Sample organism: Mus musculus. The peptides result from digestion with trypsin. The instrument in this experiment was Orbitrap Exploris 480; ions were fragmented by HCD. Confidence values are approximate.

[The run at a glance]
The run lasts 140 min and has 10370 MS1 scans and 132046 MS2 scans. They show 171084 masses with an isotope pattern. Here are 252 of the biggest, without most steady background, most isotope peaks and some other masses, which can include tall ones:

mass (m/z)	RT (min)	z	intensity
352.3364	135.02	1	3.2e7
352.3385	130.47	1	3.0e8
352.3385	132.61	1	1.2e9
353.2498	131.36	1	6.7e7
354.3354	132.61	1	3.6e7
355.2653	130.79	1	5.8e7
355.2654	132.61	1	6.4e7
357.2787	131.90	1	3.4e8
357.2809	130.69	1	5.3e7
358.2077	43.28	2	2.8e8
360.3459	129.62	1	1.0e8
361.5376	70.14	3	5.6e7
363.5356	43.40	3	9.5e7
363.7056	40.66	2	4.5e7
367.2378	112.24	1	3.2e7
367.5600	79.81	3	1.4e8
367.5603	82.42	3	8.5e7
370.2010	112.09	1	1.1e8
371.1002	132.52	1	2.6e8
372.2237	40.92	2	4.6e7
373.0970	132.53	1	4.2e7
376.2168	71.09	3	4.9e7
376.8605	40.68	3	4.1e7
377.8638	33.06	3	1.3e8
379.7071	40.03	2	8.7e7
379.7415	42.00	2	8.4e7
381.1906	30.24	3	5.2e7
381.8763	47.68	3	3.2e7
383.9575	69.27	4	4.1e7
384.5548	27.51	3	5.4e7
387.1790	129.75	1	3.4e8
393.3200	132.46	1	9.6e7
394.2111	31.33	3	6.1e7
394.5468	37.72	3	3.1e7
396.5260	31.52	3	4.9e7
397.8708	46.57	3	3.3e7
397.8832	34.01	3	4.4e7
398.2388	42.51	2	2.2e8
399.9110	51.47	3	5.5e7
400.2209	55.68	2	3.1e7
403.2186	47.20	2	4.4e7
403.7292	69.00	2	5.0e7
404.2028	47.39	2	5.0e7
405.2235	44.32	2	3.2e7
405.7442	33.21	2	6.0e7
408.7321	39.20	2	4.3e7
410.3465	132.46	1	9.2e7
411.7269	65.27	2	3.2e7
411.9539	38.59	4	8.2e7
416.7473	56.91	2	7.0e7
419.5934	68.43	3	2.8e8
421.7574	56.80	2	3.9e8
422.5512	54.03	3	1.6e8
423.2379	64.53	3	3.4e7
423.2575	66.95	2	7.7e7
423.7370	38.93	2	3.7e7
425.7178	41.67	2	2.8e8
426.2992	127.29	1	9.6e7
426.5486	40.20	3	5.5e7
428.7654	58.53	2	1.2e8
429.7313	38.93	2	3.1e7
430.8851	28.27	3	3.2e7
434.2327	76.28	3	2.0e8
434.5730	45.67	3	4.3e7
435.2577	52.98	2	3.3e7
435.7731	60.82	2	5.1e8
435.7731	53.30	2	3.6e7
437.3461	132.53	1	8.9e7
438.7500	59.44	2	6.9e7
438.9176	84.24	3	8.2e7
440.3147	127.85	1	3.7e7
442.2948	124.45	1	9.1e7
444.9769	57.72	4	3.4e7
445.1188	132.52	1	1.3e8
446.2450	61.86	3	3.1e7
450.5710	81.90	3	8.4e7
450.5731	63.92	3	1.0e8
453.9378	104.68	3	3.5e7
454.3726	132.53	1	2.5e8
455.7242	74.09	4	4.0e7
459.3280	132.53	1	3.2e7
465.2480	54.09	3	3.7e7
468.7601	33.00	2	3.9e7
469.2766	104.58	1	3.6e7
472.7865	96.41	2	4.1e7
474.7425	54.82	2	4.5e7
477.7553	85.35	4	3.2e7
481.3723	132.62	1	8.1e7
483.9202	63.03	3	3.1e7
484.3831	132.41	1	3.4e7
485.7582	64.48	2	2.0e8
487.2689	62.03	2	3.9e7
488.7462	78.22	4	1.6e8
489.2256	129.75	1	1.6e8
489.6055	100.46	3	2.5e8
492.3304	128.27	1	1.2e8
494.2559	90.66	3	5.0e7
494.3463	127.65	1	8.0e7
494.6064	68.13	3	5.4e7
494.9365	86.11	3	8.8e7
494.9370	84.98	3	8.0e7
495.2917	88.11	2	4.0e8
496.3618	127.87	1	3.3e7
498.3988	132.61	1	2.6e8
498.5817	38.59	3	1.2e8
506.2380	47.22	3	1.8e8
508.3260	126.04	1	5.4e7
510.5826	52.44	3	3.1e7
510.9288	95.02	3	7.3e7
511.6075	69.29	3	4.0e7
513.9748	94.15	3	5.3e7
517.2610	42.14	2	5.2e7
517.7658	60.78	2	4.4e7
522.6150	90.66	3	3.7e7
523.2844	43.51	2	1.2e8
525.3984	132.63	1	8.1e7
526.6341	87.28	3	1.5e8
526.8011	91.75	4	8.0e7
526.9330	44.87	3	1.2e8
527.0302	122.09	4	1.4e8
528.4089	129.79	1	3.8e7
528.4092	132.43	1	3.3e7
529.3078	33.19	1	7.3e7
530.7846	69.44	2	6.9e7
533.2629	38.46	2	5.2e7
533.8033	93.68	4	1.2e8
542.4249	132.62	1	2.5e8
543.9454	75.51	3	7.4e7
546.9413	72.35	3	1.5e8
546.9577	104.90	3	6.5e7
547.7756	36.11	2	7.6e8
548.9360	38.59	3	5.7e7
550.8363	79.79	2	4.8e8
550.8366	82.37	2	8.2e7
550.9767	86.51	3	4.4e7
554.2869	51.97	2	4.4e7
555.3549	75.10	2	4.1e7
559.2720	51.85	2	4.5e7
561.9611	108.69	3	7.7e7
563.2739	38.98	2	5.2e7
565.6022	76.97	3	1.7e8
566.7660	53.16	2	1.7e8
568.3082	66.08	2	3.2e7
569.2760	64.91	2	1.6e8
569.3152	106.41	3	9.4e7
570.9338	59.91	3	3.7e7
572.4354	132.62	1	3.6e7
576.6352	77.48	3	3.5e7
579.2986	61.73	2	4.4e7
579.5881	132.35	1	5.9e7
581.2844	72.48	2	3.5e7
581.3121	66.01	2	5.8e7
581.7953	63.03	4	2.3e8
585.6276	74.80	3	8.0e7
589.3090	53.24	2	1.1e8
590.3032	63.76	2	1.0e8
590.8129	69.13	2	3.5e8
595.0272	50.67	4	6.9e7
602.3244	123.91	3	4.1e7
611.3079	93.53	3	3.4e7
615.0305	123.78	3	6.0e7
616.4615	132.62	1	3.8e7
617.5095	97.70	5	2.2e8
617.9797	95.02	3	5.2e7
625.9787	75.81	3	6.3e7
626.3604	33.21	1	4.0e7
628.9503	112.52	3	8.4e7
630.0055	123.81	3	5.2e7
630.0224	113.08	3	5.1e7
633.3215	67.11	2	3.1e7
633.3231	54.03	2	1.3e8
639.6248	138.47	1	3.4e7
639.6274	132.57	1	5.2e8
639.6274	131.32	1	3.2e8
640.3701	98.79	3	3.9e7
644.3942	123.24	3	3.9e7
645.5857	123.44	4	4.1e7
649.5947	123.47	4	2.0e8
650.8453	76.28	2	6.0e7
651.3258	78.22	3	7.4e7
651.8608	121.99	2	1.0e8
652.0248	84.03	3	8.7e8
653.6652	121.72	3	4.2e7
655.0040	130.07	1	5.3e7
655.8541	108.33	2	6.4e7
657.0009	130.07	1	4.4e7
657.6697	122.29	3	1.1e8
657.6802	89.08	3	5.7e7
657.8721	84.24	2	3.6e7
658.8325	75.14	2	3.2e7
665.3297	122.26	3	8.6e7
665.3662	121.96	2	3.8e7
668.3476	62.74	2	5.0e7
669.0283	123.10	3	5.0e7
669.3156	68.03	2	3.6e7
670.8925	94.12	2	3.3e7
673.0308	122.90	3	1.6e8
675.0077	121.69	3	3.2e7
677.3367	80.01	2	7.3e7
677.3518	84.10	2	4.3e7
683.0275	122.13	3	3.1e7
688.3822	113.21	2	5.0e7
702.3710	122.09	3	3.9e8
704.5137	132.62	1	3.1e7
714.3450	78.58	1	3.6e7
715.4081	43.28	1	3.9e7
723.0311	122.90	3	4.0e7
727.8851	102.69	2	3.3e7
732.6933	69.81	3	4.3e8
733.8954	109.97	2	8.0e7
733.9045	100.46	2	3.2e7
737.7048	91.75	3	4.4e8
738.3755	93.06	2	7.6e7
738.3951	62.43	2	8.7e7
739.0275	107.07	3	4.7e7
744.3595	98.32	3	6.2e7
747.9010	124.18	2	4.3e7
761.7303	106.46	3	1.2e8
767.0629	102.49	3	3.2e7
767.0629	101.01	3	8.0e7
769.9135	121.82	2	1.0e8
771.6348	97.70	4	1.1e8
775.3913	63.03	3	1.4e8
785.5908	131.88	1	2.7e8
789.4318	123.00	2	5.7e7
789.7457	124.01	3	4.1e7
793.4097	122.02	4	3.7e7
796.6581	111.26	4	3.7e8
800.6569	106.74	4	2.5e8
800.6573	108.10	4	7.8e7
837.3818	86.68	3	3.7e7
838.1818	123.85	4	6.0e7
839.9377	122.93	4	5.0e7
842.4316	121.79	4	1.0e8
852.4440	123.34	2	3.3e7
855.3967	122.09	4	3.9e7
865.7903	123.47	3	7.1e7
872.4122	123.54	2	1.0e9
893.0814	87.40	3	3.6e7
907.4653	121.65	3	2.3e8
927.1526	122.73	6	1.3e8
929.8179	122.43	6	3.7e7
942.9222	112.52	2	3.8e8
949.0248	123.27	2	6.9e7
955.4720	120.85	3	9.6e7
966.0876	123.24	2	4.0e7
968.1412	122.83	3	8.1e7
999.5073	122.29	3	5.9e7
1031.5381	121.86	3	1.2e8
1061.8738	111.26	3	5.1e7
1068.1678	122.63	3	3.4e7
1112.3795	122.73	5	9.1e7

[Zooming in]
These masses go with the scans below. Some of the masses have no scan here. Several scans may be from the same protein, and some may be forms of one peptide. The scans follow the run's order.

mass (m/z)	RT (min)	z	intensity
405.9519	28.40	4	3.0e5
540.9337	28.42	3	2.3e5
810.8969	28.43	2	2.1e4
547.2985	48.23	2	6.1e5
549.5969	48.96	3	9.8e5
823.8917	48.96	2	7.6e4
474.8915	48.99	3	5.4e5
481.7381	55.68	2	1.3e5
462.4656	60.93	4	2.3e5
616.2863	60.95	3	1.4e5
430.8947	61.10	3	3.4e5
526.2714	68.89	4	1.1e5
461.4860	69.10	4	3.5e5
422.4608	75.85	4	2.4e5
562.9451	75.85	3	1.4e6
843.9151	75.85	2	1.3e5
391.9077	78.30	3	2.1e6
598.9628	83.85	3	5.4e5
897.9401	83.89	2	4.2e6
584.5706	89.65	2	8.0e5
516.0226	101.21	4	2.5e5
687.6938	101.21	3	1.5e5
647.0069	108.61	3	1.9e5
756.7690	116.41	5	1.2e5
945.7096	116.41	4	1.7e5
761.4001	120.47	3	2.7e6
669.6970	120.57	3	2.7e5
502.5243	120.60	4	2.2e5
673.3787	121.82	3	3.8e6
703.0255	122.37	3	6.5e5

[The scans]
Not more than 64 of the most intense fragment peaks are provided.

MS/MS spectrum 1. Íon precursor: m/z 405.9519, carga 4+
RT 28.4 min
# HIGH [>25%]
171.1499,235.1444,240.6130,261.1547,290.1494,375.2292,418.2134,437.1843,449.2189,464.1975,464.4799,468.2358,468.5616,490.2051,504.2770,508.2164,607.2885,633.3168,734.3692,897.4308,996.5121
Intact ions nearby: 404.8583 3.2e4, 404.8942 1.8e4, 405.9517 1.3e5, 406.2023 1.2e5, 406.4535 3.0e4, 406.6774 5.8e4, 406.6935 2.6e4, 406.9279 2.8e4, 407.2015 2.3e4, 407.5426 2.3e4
Annotated peaks: 261.1547 -> y2 | 437.1843 -> b4-H2O | 449.2189 -> y7++ | 504.2770 -> y4 | 508.2164 -> b5-H2O | 607.2885 -> b6-H2O | 633.3168 -> y5 | 734.3692 -> y6 | 897.4308 -> y7 | 996.5121 -> y8
Candidate: ESHTAVVYTEKDNK (probable)
Protein: Host cell factor 1 (Hcfc1, Q61191)

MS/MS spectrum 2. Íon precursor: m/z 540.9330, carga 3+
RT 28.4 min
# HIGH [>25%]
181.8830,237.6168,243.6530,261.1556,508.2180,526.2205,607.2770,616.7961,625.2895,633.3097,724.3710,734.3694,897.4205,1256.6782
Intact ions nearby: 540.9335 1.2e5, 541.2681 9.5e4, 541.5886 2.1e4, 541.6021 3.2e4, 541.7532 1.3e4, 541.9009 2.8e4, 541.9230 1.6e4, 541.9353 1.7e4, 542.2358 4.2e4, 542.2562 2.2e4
The same neutral mass as scan 1, at another charge and at about the same time. Recurring here: scan 1's y2, y5, y6 and y7.
Annotated peaks: 261.1556 -> y2 | 508.2180 -> b5-H2O | 526.2205 -> b5 | 607.2770 -> b6-H2O | 625.2895 -> b6 | 633.3097 -> y5 | 724.3710 -> b7 | 734.3694 -> y6 | 897.4205 -> y7
Candidate: ESHTAVVYTEKDNK (probable)
Protein: Host cell factor 1 (Hcfc1, Q61191)

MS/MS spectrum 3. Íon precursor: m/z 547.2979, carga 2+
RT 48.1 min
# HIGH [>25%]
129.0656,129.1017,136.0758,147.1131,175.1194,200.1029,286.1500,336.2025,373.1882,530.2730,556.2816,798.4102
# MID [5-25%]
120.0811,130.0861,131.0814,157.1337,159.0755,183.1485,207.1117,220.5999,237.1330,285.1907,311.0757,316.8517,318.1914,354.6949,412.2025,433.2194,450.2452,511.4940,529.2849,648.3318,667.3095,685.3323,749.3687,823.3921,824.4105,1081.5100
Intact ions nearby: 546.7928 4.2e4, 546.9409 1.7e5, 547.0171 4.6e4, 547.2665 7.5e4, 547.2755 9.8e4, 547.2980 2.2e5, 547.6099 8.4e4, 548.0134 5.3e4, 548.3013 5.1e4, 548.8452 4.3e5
Annotated peaks: no assignments
Candidate: not identified

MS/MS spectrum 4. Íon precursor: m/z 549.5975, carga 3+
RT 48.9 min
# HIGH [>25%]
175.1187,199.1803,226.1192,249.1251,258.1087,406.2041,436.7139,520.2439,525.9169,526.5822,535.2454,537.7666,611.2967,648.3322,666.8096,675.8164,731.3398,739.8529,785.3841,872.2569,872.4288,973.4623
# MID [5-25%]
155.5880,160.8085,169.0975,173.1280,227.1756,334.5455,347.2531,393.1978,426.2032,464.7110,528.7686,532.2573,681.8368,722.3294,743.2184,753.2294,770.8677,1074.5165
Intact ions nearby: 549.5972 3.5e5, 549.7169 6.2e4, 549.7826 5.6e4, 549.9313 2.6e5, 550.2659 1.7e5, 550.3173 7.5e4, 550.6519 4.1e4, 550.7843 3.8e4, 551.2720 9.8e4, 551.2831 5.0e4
Annotated peaks: 169.0975 -> b2 | 175.1187 -> y1 | 226.1192 -> int PQ | 249.1251 -> int FT | 258.1087 -> int QE | 393.1978 -> y7++ | 406.2041 -> y4 | 426.2032 -> b4 | 436.7139 -> y8++ | 525.9169 -> y14+++ | 535.2454 -> y5 | 537.7666 -> y10++ | 611.2967 -> y11++ | 648.3322 -> y6 | 666.8096 -> y12-H2O++ | 675.8164 -> y12++ | 731.3398 -> y13-NH3++ | 739.8529 -> y13++ | 785.3841 -> y7 | 872.4288 -> y8 | 973.4623 -> y9 | 1074.5165 -> y10
Candidate: APQEFTTSHLESGSR (secure)
Protein: ADP-dependent glucokinase (Adpgk, Q8VDL4)

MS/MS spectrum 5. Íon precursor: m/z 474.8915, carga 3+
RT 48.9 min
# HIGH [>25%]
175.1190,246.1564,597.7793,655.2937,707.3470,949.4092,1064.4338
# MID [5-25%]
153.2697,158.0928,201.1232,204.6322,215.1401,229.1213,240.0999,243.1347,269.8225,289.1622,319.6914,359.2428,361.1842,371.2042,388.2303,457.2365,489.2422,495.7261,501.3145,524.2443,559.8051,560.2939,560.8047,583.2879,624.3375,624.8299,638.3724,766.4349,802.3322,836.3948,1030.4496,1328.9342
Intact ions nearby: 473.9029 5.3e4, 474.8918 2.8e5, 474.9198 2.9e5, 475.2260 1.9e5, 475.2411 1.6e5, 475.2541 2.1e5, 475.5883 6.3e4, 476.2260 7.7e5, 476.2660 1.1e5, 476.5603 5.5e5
Annotated peaks: 158.0928 -> y1-NH3 | 175.1190 -> y1 | 201.1232 -> a2 | 229.1213 -> b2 | 246.1564 -> y2 | 361.1842 -> y3 | 524.2443 -> y10++ | 597.7793 -> y11++ | 655.2937 -> y12++ | 1030.4496 -> y10-NH3
Candidate: IDFGESARADDAR (secure)
Protein: Guanine nucleotide-binding protein G(i) subunit alpha-3 (Gnai3, Q9DC51)

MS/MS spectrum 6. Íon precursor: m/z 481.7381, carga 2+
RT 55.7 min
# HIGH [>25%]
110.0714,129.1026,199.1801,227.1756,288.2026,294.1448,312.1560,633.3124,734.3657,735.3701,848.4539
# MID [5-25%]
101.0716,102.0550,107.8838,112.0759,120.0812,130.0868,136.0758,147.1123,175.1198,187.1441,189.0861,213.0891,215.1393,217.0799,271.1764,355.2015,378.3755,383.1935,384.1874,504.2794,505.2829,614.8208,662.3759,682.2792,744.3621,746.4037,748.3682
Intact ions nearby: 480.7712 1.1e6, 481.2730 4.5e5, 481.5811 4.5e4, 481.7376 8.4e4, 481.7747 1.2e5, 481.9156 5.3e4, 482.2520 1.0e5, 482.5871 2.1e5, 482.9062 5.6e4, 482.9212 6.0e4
Annotated peaks: no assignments
Candidate: unidentified

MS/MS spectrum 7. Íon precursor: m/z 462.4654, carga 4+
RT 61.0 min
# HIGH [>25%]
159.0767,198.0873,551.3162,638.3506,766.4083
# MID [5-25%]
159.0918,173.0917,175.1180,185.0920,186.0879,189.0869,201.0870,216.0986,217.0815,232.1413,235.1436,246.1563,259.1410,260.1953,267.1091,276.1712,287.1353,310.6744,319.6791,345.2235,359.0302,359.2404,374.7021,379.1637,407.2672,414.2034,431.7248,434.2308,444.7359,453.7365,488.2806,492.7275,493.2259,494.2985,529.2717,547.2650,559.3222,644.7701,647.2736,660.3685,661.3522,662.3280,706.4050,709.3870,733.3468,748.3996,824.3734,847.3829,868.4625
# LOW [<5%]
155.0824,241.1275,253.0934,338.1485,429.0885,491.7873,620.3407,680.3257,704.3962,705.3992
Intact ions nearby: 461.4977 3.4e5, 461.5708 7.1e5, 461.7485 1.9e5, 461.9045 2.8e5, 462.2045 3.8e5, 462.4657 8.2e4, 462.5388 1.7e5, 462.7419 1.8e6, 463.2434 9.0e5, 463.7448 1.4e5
Annotated peaks: 159.0767 -> b2 | 159.0918 -> imm W | 175.1180 -> y1 | 246.1563 -> y2 | 359.2404 -> y3 | 434.2308 -> b4-H2O | 488.2806 -> y4 | 559.3222 -> y5 | 644.7701 -> b10++ | 824.3734 -> b7
Candidate: ASHRDQEWYDAEIAR (secure)
Protein: Coiled-coil domain-containing protein 50 (Ccdc50, Q810U5)

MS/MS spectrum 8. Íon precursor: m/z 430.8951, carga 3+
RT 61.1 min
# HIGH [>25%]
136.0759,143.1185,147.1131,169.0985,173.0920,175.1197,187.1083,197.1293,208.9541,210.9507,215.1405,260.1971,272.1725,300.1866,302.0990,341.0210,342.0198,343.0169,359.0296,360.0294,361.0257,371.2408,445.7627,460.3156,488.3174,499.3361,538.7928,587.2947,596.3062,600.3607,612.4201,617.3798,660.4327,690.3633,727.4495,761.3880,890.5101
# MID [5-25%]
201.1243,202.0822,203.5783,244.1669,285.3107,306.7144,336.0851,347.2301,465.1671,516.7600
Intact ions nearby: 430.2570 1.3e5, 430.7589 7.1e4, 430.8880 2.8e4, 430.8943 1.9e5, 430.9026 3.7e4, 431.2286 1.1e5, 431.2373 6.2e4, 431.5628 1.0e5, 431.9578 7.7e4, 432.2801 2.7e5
Annotated peaks: 136.0759 -> imm Y | 175.1197 -> y1 | 187.1083 -> a2 | 272.1725 -> y2 | 302.0990 -> int DGE | 306.7144 -> y5++ | 371.2408 -> y3 | 445.7627 -> y7++ | 465.1671 -> int DGEY | 499.3361 -> y4 | 538.7928 -> y9++ | 587.2947 -> y10-H2O++ | 596.3062 -> y10++ | 612.4201 -> y5 | 727.4495 -> y6 | 890.5101 -> y7
Candidate: VDGEYDLKVPR (secure)
Protein: Vacuolar protein sorting-associated protein 33B (Vps33b, P59016)

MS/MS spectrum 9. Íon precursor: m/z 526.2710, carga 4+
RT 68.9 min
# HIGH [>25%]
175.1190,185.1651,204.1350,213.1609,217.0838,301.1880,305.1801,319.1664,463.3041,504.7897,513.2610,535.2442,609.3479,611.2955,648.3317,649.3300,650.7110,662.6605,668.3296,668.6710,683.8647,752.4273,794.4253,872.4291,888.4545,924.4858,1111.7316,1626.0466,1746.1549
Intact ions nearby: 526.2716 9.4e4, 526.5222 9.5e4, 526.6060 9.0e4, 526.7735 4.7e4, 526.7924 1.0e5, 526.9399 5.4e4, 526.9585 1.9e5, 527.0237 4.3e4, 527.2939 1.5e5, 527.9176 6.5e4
Against scan 4, this peptide measures about 455.28 Da heavier. Recurring here: scan 4's y1, y5, y6, y8 and y11++.
Annotated peaks: 175.1190 -> y1 | 319.1664 -> y3 | 535.2442 -> y5 | 611.2955 -> y11++ | 648.3317 -> y6 | 668.3296 -> y18+++ | 752.4273 -> b7 | 872.4291 -> y8
Candidate: VSLRAPQEFTTSHLESGSR (probable)
Protein: ADP-dependent glucokinase (Adpgk, Q8VDL4)

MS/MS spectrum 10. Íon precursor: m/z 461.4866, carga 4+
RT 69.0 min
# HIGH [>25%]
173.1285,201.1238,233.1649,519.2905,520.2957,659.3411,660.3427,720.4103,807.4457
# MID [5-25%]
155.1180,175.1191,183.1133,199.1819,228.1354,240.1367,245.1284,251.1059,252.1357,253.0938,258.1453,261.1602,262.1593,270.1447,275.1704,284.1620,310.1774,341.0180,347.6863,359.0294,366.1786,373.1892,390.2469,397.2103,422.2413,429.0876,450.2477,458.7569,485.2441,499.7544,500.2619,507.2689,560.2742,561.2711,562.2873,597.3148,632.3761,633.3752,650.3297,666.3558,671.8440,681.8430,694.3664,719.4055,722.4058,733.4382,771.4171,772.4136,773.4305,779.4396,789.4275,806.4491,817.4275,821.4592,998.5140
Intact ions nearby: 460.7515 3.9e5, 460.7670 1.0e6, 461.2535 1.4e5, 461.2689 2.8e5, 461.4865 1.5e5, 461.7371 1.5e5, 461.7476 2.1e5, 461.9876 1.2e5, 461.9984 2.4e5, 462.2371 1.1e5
Annotated peaks: 175.1191 -> y1 | 253.0938 -> b2 | 366.1786 -> b3 | 390.2469 -> y3 | 450.2477 -> y7-NH3++ | 458.7569 -> y7++ | 507.2689 -> y8-NH3++ | 519.2905 -> y4 | 561.2711 -> b5-H2O | 597.3148 -> y9++ | 650.3297 -> b6 | 666.3558 -> y5 | 779.4396 -> y6
Candidate: DHLVNAYNHLFESKR (secure)
Protein: Peptidyl-prolyl cis-trans isomerase FKBP3 (Fkbp3, Q62446)

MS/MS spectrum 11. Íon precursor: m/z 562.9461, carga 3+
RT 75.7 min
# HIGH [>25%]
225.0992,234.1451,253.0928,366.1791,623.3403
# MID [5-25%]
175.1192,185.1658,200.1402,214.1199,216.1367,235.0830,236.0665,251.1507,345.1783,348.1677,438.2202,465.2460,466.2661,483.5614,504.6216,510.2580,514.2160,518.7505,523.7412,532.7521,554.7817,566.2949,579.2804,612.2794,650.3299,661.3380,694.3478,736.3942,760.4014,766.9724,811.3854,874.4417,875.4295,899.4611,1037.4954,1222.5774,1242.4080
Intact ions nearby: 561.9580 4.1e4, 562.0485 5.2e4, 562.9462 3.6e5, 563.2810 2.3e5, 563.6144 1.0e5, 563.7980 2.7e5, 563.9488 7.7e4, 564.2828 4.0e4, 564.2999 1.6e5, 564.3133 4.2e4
Against scan 10, this peptide measures about 156.10 Da lighter. Recurring here: scan 10's b2, b3 and b6. Shifted by that mass: scan 10's y3 to 234.1451 (y2 here), y5 to 510.2580 (y4 here), y6 to 623.3403 (y5 here).
Annotated peaks: 214.1199 -> int VN | 216.1367 -> y2-H2O | 225.0992 -> a2 | 234.1451 -> y2 | 235.0830 -> b2-H2O | 251.1507 -> int HL | 253.0928 -> b2 | 345.1783 -> y3-H2O | 348.1677 -> b3-H2O | 366.1791 -> b3 | 465.2460 -> b4 | 510.2580 -> y4 | 523.7412 -> b9-H2O++ | 532.7521 -> b9++ | 554.7817 -> y9++ | 579.2804 -> b5 | 623.3403 -> y5 | 650.3299 -> b6 | 661.3380 -> y11++ | 760.4014 -> y6 | 874.4417 -> y7 | 1037.4954 -> y8 | 1222.5774 -> y10
Candidate: DHLVNAYNHLFESK (secure)
Protein: Peptidyl-prolyl cis-trans isomerase FKBP3 (Fkbp3, Q62446)

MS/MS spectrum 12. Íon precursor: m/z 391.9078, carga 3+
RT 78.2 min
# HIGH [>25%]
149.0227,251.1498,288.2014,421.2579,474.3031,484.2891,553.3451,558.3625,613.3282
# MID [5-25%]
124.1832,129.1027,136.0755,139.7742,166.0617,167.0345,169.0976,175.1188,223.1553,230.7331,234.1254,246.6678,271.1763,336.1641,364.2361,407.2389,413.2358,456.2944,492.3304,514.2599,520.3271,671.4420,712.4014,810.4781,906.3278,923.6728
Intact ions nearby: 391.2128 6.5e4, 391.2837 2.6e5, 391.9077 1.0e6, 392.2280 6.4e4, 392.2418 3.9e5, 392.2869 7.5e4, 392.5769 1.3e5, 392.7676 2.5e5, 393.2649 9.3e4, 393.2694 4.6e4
Annotated peaks: 129.1027 -> b2++ | 175.1188 -> y1 | 421.2579 -> y3 | 520.3271 -> y4
Candidate: KKVSPGGVFVR (probable)
Protein: Ankyrin repeat domain-containing protein 42 (Ankrd42, Q3V096)

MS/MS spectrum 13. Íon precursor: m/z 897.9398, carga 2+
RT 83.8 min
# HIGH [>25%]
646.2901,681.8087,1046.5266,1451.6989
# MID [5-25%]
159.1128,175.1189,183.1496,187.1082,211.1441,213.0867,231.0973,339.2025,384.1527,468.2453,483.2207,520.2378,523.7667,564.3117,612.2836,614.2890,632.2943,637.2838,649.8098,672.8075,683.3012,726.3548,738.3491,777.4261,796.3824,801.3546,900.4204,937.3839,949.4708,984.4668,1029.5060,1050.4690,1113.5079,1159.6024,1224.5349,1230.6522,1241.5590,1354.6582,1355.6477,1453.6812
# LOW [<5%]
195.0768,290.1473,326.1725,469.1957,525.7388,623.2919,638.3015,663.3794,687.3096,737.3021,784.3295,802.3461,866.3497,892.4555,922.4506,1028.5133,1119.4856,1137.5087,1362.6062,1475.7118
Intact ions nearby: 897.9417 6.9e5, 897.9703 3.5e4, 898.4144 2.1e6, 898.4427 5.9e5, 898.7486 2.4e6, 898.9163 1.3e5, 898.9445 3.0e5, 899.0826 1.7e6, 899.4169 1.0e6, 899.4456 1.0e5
Annotated peaks: 175.1189 -> y1 | 213.0867 -> b2-H2O | 231.0973 -> b2 | 290.1473 -> y2 | 326.1725 -> b3-H2O | 339.2025 -> int PLQ | 468.2453 -> int PLQE | 520.2378 -> y4 | 612.2836 -> y10-H2O++ | 683.3012 -> y5 | 726.3548 -> y12++ | 796.3824 -> y6 | 984.4668 -> y8 | 1113.5079 -> y9 | 1224.5349 -> y10-NH3 | 1241.5590 -> y10 | 1354.6582 -> y11 | 1451.6989 -> y12
Candidate: ETIPLQESTLYTEDR (secure)
Protein: Palmitoyl-protein thioesterase 1 (Ppt1, O88531)

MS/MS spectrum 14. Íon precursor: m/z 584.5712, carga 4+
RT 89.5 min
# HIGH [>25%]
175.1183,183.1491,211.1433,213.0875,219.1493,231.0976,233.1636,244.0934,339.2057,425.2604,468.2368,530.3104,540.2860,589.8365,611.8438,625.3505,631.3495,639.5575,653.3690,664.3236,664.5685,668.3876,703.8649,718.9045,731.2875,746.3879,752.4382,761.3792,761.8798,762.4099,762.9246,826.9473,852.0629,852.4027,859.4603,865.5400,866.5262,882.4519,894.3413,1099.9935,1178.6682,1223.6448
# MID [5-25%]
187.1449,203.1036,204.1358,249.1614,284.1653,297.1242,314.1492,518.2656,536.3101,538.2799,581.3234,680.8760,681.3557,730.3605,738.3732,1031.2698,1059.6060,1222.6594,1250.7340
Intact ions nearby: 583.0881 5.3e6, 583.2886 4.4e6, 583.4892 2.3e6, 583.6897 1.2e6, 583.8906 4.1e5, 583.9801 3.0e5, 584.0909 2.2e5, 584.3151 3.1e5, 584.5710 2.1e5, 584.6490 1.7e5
Annotated peaks: 203.1036 -> a2 | 213.0875 -> b2-H2O | 231.0976 -> b2 | 530.3104 -> y9++ | 536.3101 -> b5-H2O | 611.8438 -> y10++ | 668.3876 -> y11++ | 718.9045 -> y12++ | 762.4099 -> y13++ | 826.9473 -> y14++ | 882.4519 -> y15-NH3++ | 1059.6060 -> y9 | 1222.6594 -> y10
Candidate: ETIPLQESTLYTEDRLGLKK via the M+1 peak (probable)
Protein: Palmitoyl-protein thioesterase 1 (Ppt1, O88531)

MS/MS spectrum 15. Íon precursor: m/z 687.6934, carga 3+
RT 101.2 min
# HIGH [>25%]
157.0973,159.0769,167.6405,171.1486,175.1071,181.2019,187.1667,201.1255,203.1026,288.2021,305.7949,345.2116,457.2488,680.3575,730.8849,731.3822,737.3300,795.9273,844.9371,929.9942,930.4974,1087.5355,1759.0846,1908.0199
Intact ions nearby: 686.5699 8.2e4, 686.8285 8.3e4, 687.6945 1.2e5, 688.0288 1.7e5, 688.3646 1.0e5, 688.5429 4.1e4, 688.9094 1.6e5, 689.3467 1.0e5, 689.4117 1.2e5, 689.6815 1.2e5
Annotated peaks: 175.1071 -> a2 | 203.1026 -> b2 | 457.2488 -> y3 | 680.3575 -> y10++ | 730.8849 -> y11++ | 731.3822 -> y11++ 13C | 844.9371 -> y13++ | 929.9942 -> y15++ | 930.4974 -> y15++ 13C | 1087.5355 -> b10
Candidate: TTGIVETHFTFKELYFK (probable)
Protein: Guanine nucleotide-binding protein G(i) subunit alpha-3 (Gnai3, Q9DC51)

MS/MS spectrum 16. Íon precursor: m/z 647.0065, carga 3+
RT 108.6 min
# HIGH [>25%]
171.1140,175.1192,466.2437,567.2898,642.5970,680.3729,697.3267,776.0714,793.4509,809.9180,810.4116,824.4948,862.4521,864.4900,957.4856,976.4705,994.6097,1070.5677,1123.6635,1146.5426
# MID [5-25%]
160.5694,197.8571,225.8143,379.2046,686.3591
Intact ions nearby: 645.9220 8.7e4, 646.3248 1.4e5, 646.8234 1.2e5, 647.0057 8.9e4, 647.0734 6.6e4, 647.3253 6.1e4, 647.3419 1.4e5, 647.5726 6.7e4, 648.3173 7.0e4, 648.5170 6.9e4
Annotated peaks: 175.1192 -> y1 | 466.2437 -> y4 | 567.2898 -> y5 | 680.3729 -> y6 | 793.4509 -> y7 | 864.4900 -> y8 | 976.4705 -> b9 | 1146.5426 -> b11
Candidate: IFHTEFGSGVAILTGAYR (probable)
Protein: Vacuolar protein sorting-associated protein 16 homolog (Vps16, Q920Q4)

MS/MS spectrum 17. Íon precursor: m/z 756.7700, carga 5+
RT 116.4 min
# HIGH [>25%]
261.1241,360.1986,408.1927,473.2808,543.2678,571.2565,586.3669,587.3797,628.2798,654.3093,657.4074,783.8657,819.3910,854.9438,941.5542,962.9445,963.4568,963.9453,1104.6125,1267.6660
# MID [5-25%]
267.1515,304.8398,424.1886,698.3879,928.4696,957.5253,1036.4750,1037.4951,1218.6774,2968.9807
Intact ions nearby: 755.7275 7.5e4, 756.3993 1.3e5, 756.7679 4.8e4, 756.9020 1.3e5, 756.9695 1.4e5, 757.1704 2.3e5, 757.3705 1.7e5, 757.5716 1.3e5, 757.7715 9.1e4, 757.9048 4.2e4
Annotated peaks: 267.1515 -> a2 | 360.1986 -> y3 | 473.2808 -> y4 | 586.3669 -> y5 | 657.4074 -> y6 | 783.8657 -> b13++ | 819.3910 -> b14++ | 854.9438 -> y17++ | 928.4696 -> y18++ | 962.9445 -> b17++ | 1036.4750 -> b18++ | 1218.6774 -> y12
Candidate: FFSDKETFHDIAQAASEFPGAQHYVGGNAALIGQR (probable)
Protein: ADP-dependent glucokinase (Adpgk, Q8VDL4)

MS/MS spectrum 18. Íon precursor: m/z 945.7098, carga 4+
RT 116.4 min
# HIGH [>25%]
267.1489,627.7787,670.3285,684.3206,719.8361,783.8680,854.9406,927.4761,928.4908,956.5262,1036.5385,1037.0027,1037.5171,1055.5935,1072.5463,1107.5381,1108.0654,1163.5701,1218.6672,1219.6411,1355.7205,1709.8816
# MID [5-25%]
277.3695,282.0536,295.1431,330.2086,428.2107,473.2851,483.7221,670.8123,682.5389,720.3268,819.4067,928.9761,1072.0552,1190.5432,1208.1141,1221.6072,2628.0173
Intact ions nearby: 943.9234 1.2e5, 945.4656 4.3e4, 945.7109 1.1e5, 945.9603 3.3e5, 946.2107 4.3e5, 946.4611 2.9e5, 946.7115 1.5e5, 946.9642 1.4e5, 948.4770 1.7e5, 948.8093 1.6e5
Same neutral mass as scan 17, in a different charge state and at about the same time. Shared peaks include scan 17's b13++, y4, y12, y17++ and y18++.
Annotated peaks: 267.1489 -> a2 | 295.1431 -> b2 | 473.2851 -> y4 | 627.7787 -> b10++ | 684.3206 -> b11++ | 719.8361 -> b12++ | 783.8680 -> b13++ | 854.9406 -> y17++ | 928.4908 -> y18++ | 956.5262 -> y10 | 1036.5385 -> y20++ | 1055.5935 -> y11 | 1072.0552 -> y21++ | 1107.5381 -> y22++ | 1218.6672 -> y12 | 1355.7205 -> y13
Candidate: FFSDKETFHDIAQAASEFPGAQHYVGGNAALIGQR (probable)
Protein: ADP-dependent glucokinase (Adpgk, Q8VDL4)

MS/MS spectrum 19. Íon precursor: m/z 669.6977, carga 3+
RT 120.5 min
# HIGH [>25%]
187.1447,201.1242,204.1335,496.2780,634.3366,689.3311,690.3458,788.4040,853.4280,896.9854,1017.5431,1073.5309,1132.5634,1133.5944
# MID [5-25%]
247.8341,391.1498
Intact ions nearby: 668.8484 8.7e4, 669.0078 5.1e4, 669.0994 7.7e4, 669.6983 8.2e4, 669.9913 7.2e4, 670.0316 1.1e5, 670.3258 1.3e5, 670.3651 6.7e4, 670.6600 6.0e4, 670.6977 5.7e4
Annotated peaks: 187.1447 -> a2 | 201.1242 -> y4-NH3++ | 204.1335 -> y2 | 634.3366 -> y6 | 690.3458 -> b6 | 896.9854 -> y16++ | 1017.5431 -> b9 | 1132.5634 -> b10
Candidate: TLFGRDLVDDLKSELTGK (probable)
Protein: Annexin A5 (Anxa5, P48036)

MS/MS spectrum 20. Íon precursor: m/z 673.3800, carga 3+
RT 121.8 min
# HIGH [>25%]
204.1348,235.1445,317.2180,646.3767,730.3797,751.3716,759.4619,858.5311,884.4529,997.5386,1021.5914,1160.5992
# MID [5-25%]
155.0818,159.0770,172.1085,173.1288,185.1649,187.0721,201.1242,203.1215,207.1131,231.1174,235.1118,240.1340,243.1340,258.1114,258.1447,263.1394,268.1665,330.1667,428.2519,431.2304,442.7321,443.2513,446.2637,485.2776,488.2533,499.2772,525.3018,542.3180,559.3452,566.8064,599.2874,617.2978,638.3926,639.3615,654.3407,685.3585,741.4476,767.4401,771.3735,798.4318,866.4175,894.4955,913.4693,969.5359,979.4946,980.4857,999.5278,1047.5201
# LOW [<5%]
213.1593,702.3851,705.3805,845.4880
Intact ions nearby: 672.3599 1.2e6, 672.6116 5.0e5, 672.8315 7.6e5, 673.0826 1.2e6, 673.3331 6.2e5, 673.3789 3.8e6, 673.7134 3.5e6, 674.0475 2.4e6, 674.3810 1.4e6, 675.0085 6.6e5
Annotated peaks: 155.0818 -> int PG | 173.1288 -> int LS-CO | 185.1649 -> int VL-CO | 201.1242 -> int LS | 203.1215 -> a2 | 204.1348 -> y2 | 213.1593 -> int VL | 231.1174 -> b2 | 235.1445 -> int YV-CO | 240.1340 -> int EK-H2O | 243.1340 -> int EI | 258.1447 -> int EK | 263.1394 -> int YV | 268.1665 -> int IPG | 317.2180 -> y3 | 330.1667 -> int SLE | 428.2519 -> y4-H2O | 431.2304 -> int PGIY | 442.7321 -> b8++ | 443.2513 -> int LSLE | 446.2637 -> y4 | 488.2533 -> b4 | 499.2772 -> b9++ | 542.3180 -> y5-NH3 | 559.3452 -> y5 | 599.2874 -> b5-H2O | 617.2978 -> b5 | 646.3767 -> y6 | 702.3851 -> a6 | 730.3797 -> b6 | 741.4476 -> y7-H2O | 759.4619 -> y7 | 858.5311 -> y8 | 884.4529 -> b8 | 997.5386 -> b9 | 1021.5914 -> y9 | 1160.5992 -> b10
Candidate: MVEKEIPGIYVLSLEIGK (secure)
Protein: Palmitoyl-protein thioesterase 1 (Ppt1, O88531)

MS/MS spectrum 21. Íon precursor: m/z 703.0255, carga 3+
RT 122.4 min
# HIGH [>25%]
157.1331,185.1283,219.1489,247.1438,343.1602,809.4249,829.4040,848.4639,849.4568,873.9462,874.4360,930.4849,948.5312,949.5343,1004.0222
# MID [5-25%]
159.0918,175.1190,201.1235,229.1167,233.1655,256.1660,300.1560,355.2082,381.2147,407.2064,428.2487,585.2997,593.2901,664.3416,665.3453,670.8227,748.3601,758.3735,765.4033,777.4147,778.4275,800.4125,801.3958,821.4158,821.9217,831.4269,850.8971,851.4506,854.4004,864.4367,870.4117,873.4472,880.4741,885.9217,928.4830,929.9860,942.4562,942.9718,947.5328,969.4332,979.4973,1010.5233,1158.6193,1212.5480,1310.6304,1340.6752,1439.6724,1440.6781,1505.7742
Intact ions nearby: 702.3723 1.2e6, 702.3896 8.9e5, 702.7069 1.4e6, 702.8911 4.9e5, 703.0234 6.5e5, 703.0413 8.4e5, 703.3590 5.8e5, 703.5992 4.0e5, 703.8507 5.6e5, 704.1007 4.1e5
Annotated peaks: 157.1331 -> a2 | 159.0918 -> imm W | 185.1283 -> b2 | 256.1660 -> b3 | 381.2147 -> y3 | 880.4741 -> y7 | 1310.6304 -> y10 | 1439.6724 -> y11 | 1440.6781 -> y11 13C
Candidate: LAALADLEDWEELEKFSK (probable)
Protein: Vacuolar protein sorting-associated protein 16 homolog (Vps16, Q920Q4)
Apparently also in the isolation window: LDNLVAIFDINR/2 at m/z 701.89, with 175.1190 -> y1 | 229.1167 -> b2 | 343.1602 -> b3 | 664.3416 -> y5 | 848.4639 -> y7 | 947.5328 -> y8

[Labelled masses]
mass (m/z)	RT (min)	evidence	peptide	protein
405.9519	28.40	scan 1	ESHTAVVYTEKDNK	Hcfc1
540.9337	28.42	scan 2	ESHTAVVYTEKDNK	Hcfc1
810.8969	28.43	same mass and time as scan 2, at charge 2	ESHTAVVYTEKDNK	Hcfc1
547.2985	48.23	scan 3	unknown	-
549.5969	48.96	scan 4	APQEFTTSHLESGSR	Adpgk
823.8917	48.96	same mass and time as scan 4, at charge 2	APQEFTTSHLESGSR	Adpgk
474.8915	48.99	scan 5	IDFGESARADDAR	Gnai3
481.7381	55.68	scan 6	unknown	-
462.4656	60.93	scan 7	ASHRDQEWYDAEIAR	Ccdc50
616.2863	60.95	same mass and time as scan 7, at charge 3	ASHRDQEWYDAEIAR	Ccdc50
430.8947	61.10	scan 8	VDGEYDLKVPR	Vps33b
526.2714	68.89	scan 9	VSLRAPQEFTTSHLESGSR	Adpgk
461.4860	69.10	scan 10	DHLVNAYNHLFESKR	Fkbp3
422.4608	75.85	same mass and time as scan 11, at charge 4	DHLVNAYNHLFESK	Fkbp3
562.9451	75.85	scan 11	DHLVNAYNHLFESK	Fkbp3
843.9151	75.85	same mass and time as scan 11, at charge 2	DHLVNAYNHLFESK	Fkbp3
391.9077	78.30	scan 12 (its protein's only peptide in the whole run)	KKVSPGGVFVR	Ankrd42 (rests on one peptide)
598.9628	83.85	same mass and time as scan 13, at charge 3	ETIPLQESTLYTEDR	Ppt1
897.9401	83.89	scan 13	ETIPLQESTLYTEDR	Ppt1
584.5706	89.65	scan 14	ETIPLQESTLYTEDRLGLKK via the M+1 peak	Ppt1
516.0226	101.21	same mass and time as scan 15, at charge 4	TTGIVETHFTFKELYFK	Gnai3
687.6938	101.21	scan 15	TTGIVETHFTFKELYFK	Gnai3
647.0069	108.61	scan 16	IFHTEFGSGVAILTGAYR	Vps16
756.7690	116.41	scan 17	FFSDKETFHDIAQAASEFPGAQHYVGGNAALIGQR	Adpgk
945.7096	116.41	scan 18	FFSDKETFHDIAQAASEFPGAQHYVGGNAALIGQR	Adpgk
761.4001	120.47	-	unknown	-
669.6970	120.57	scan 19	TLFGRDLVDDLKSELTGK	Anxa5
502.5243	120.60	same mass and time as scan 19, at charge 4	TLFGRDLVDDLKSELTGK	Anxa5
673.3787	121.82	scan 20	MVEKEIPGIYVLSLEIGK	Ppt1
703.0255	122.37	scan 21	LAALADLEDWEELEKFSK	Vps16

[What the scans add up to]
- Scans 4, 9, 17 and 18: 3 peptides of ADP-dependent glucokinase (Adpgk, Q8VDL4). These scans cover residues 132-166 and 425-443 of its 496 residues.
- Scans 5 and 15: 2 peptides of Guanine nucleotide-binding protein G(i) subunit alpha-3 (Gnai3, Q9DC51). These scans cover residues 93-105 and 181-197 of its 354 residues.
- Scans 10 and 11: 2 peptides of Peptidyl-prolyl cis-trans isomerase FKBP3 (Fkbp3, Q62446). These scans cover residues 57-71 of its 224 residues.
- Scans 13, 14 and 20: 3 peptides of Palmitoyl-protein thioesterase 1 (Ppt1, O88531). These scans cover residues 57-74 and 254-273 of its 306 residues.
- Scans 16 and 21: 2 peptides of Vacuolar protein sorting-associated protein 16 homolog (Vps16, Q920Q4). These scans cover residues 135-152 and 731-748 of its 839 residues.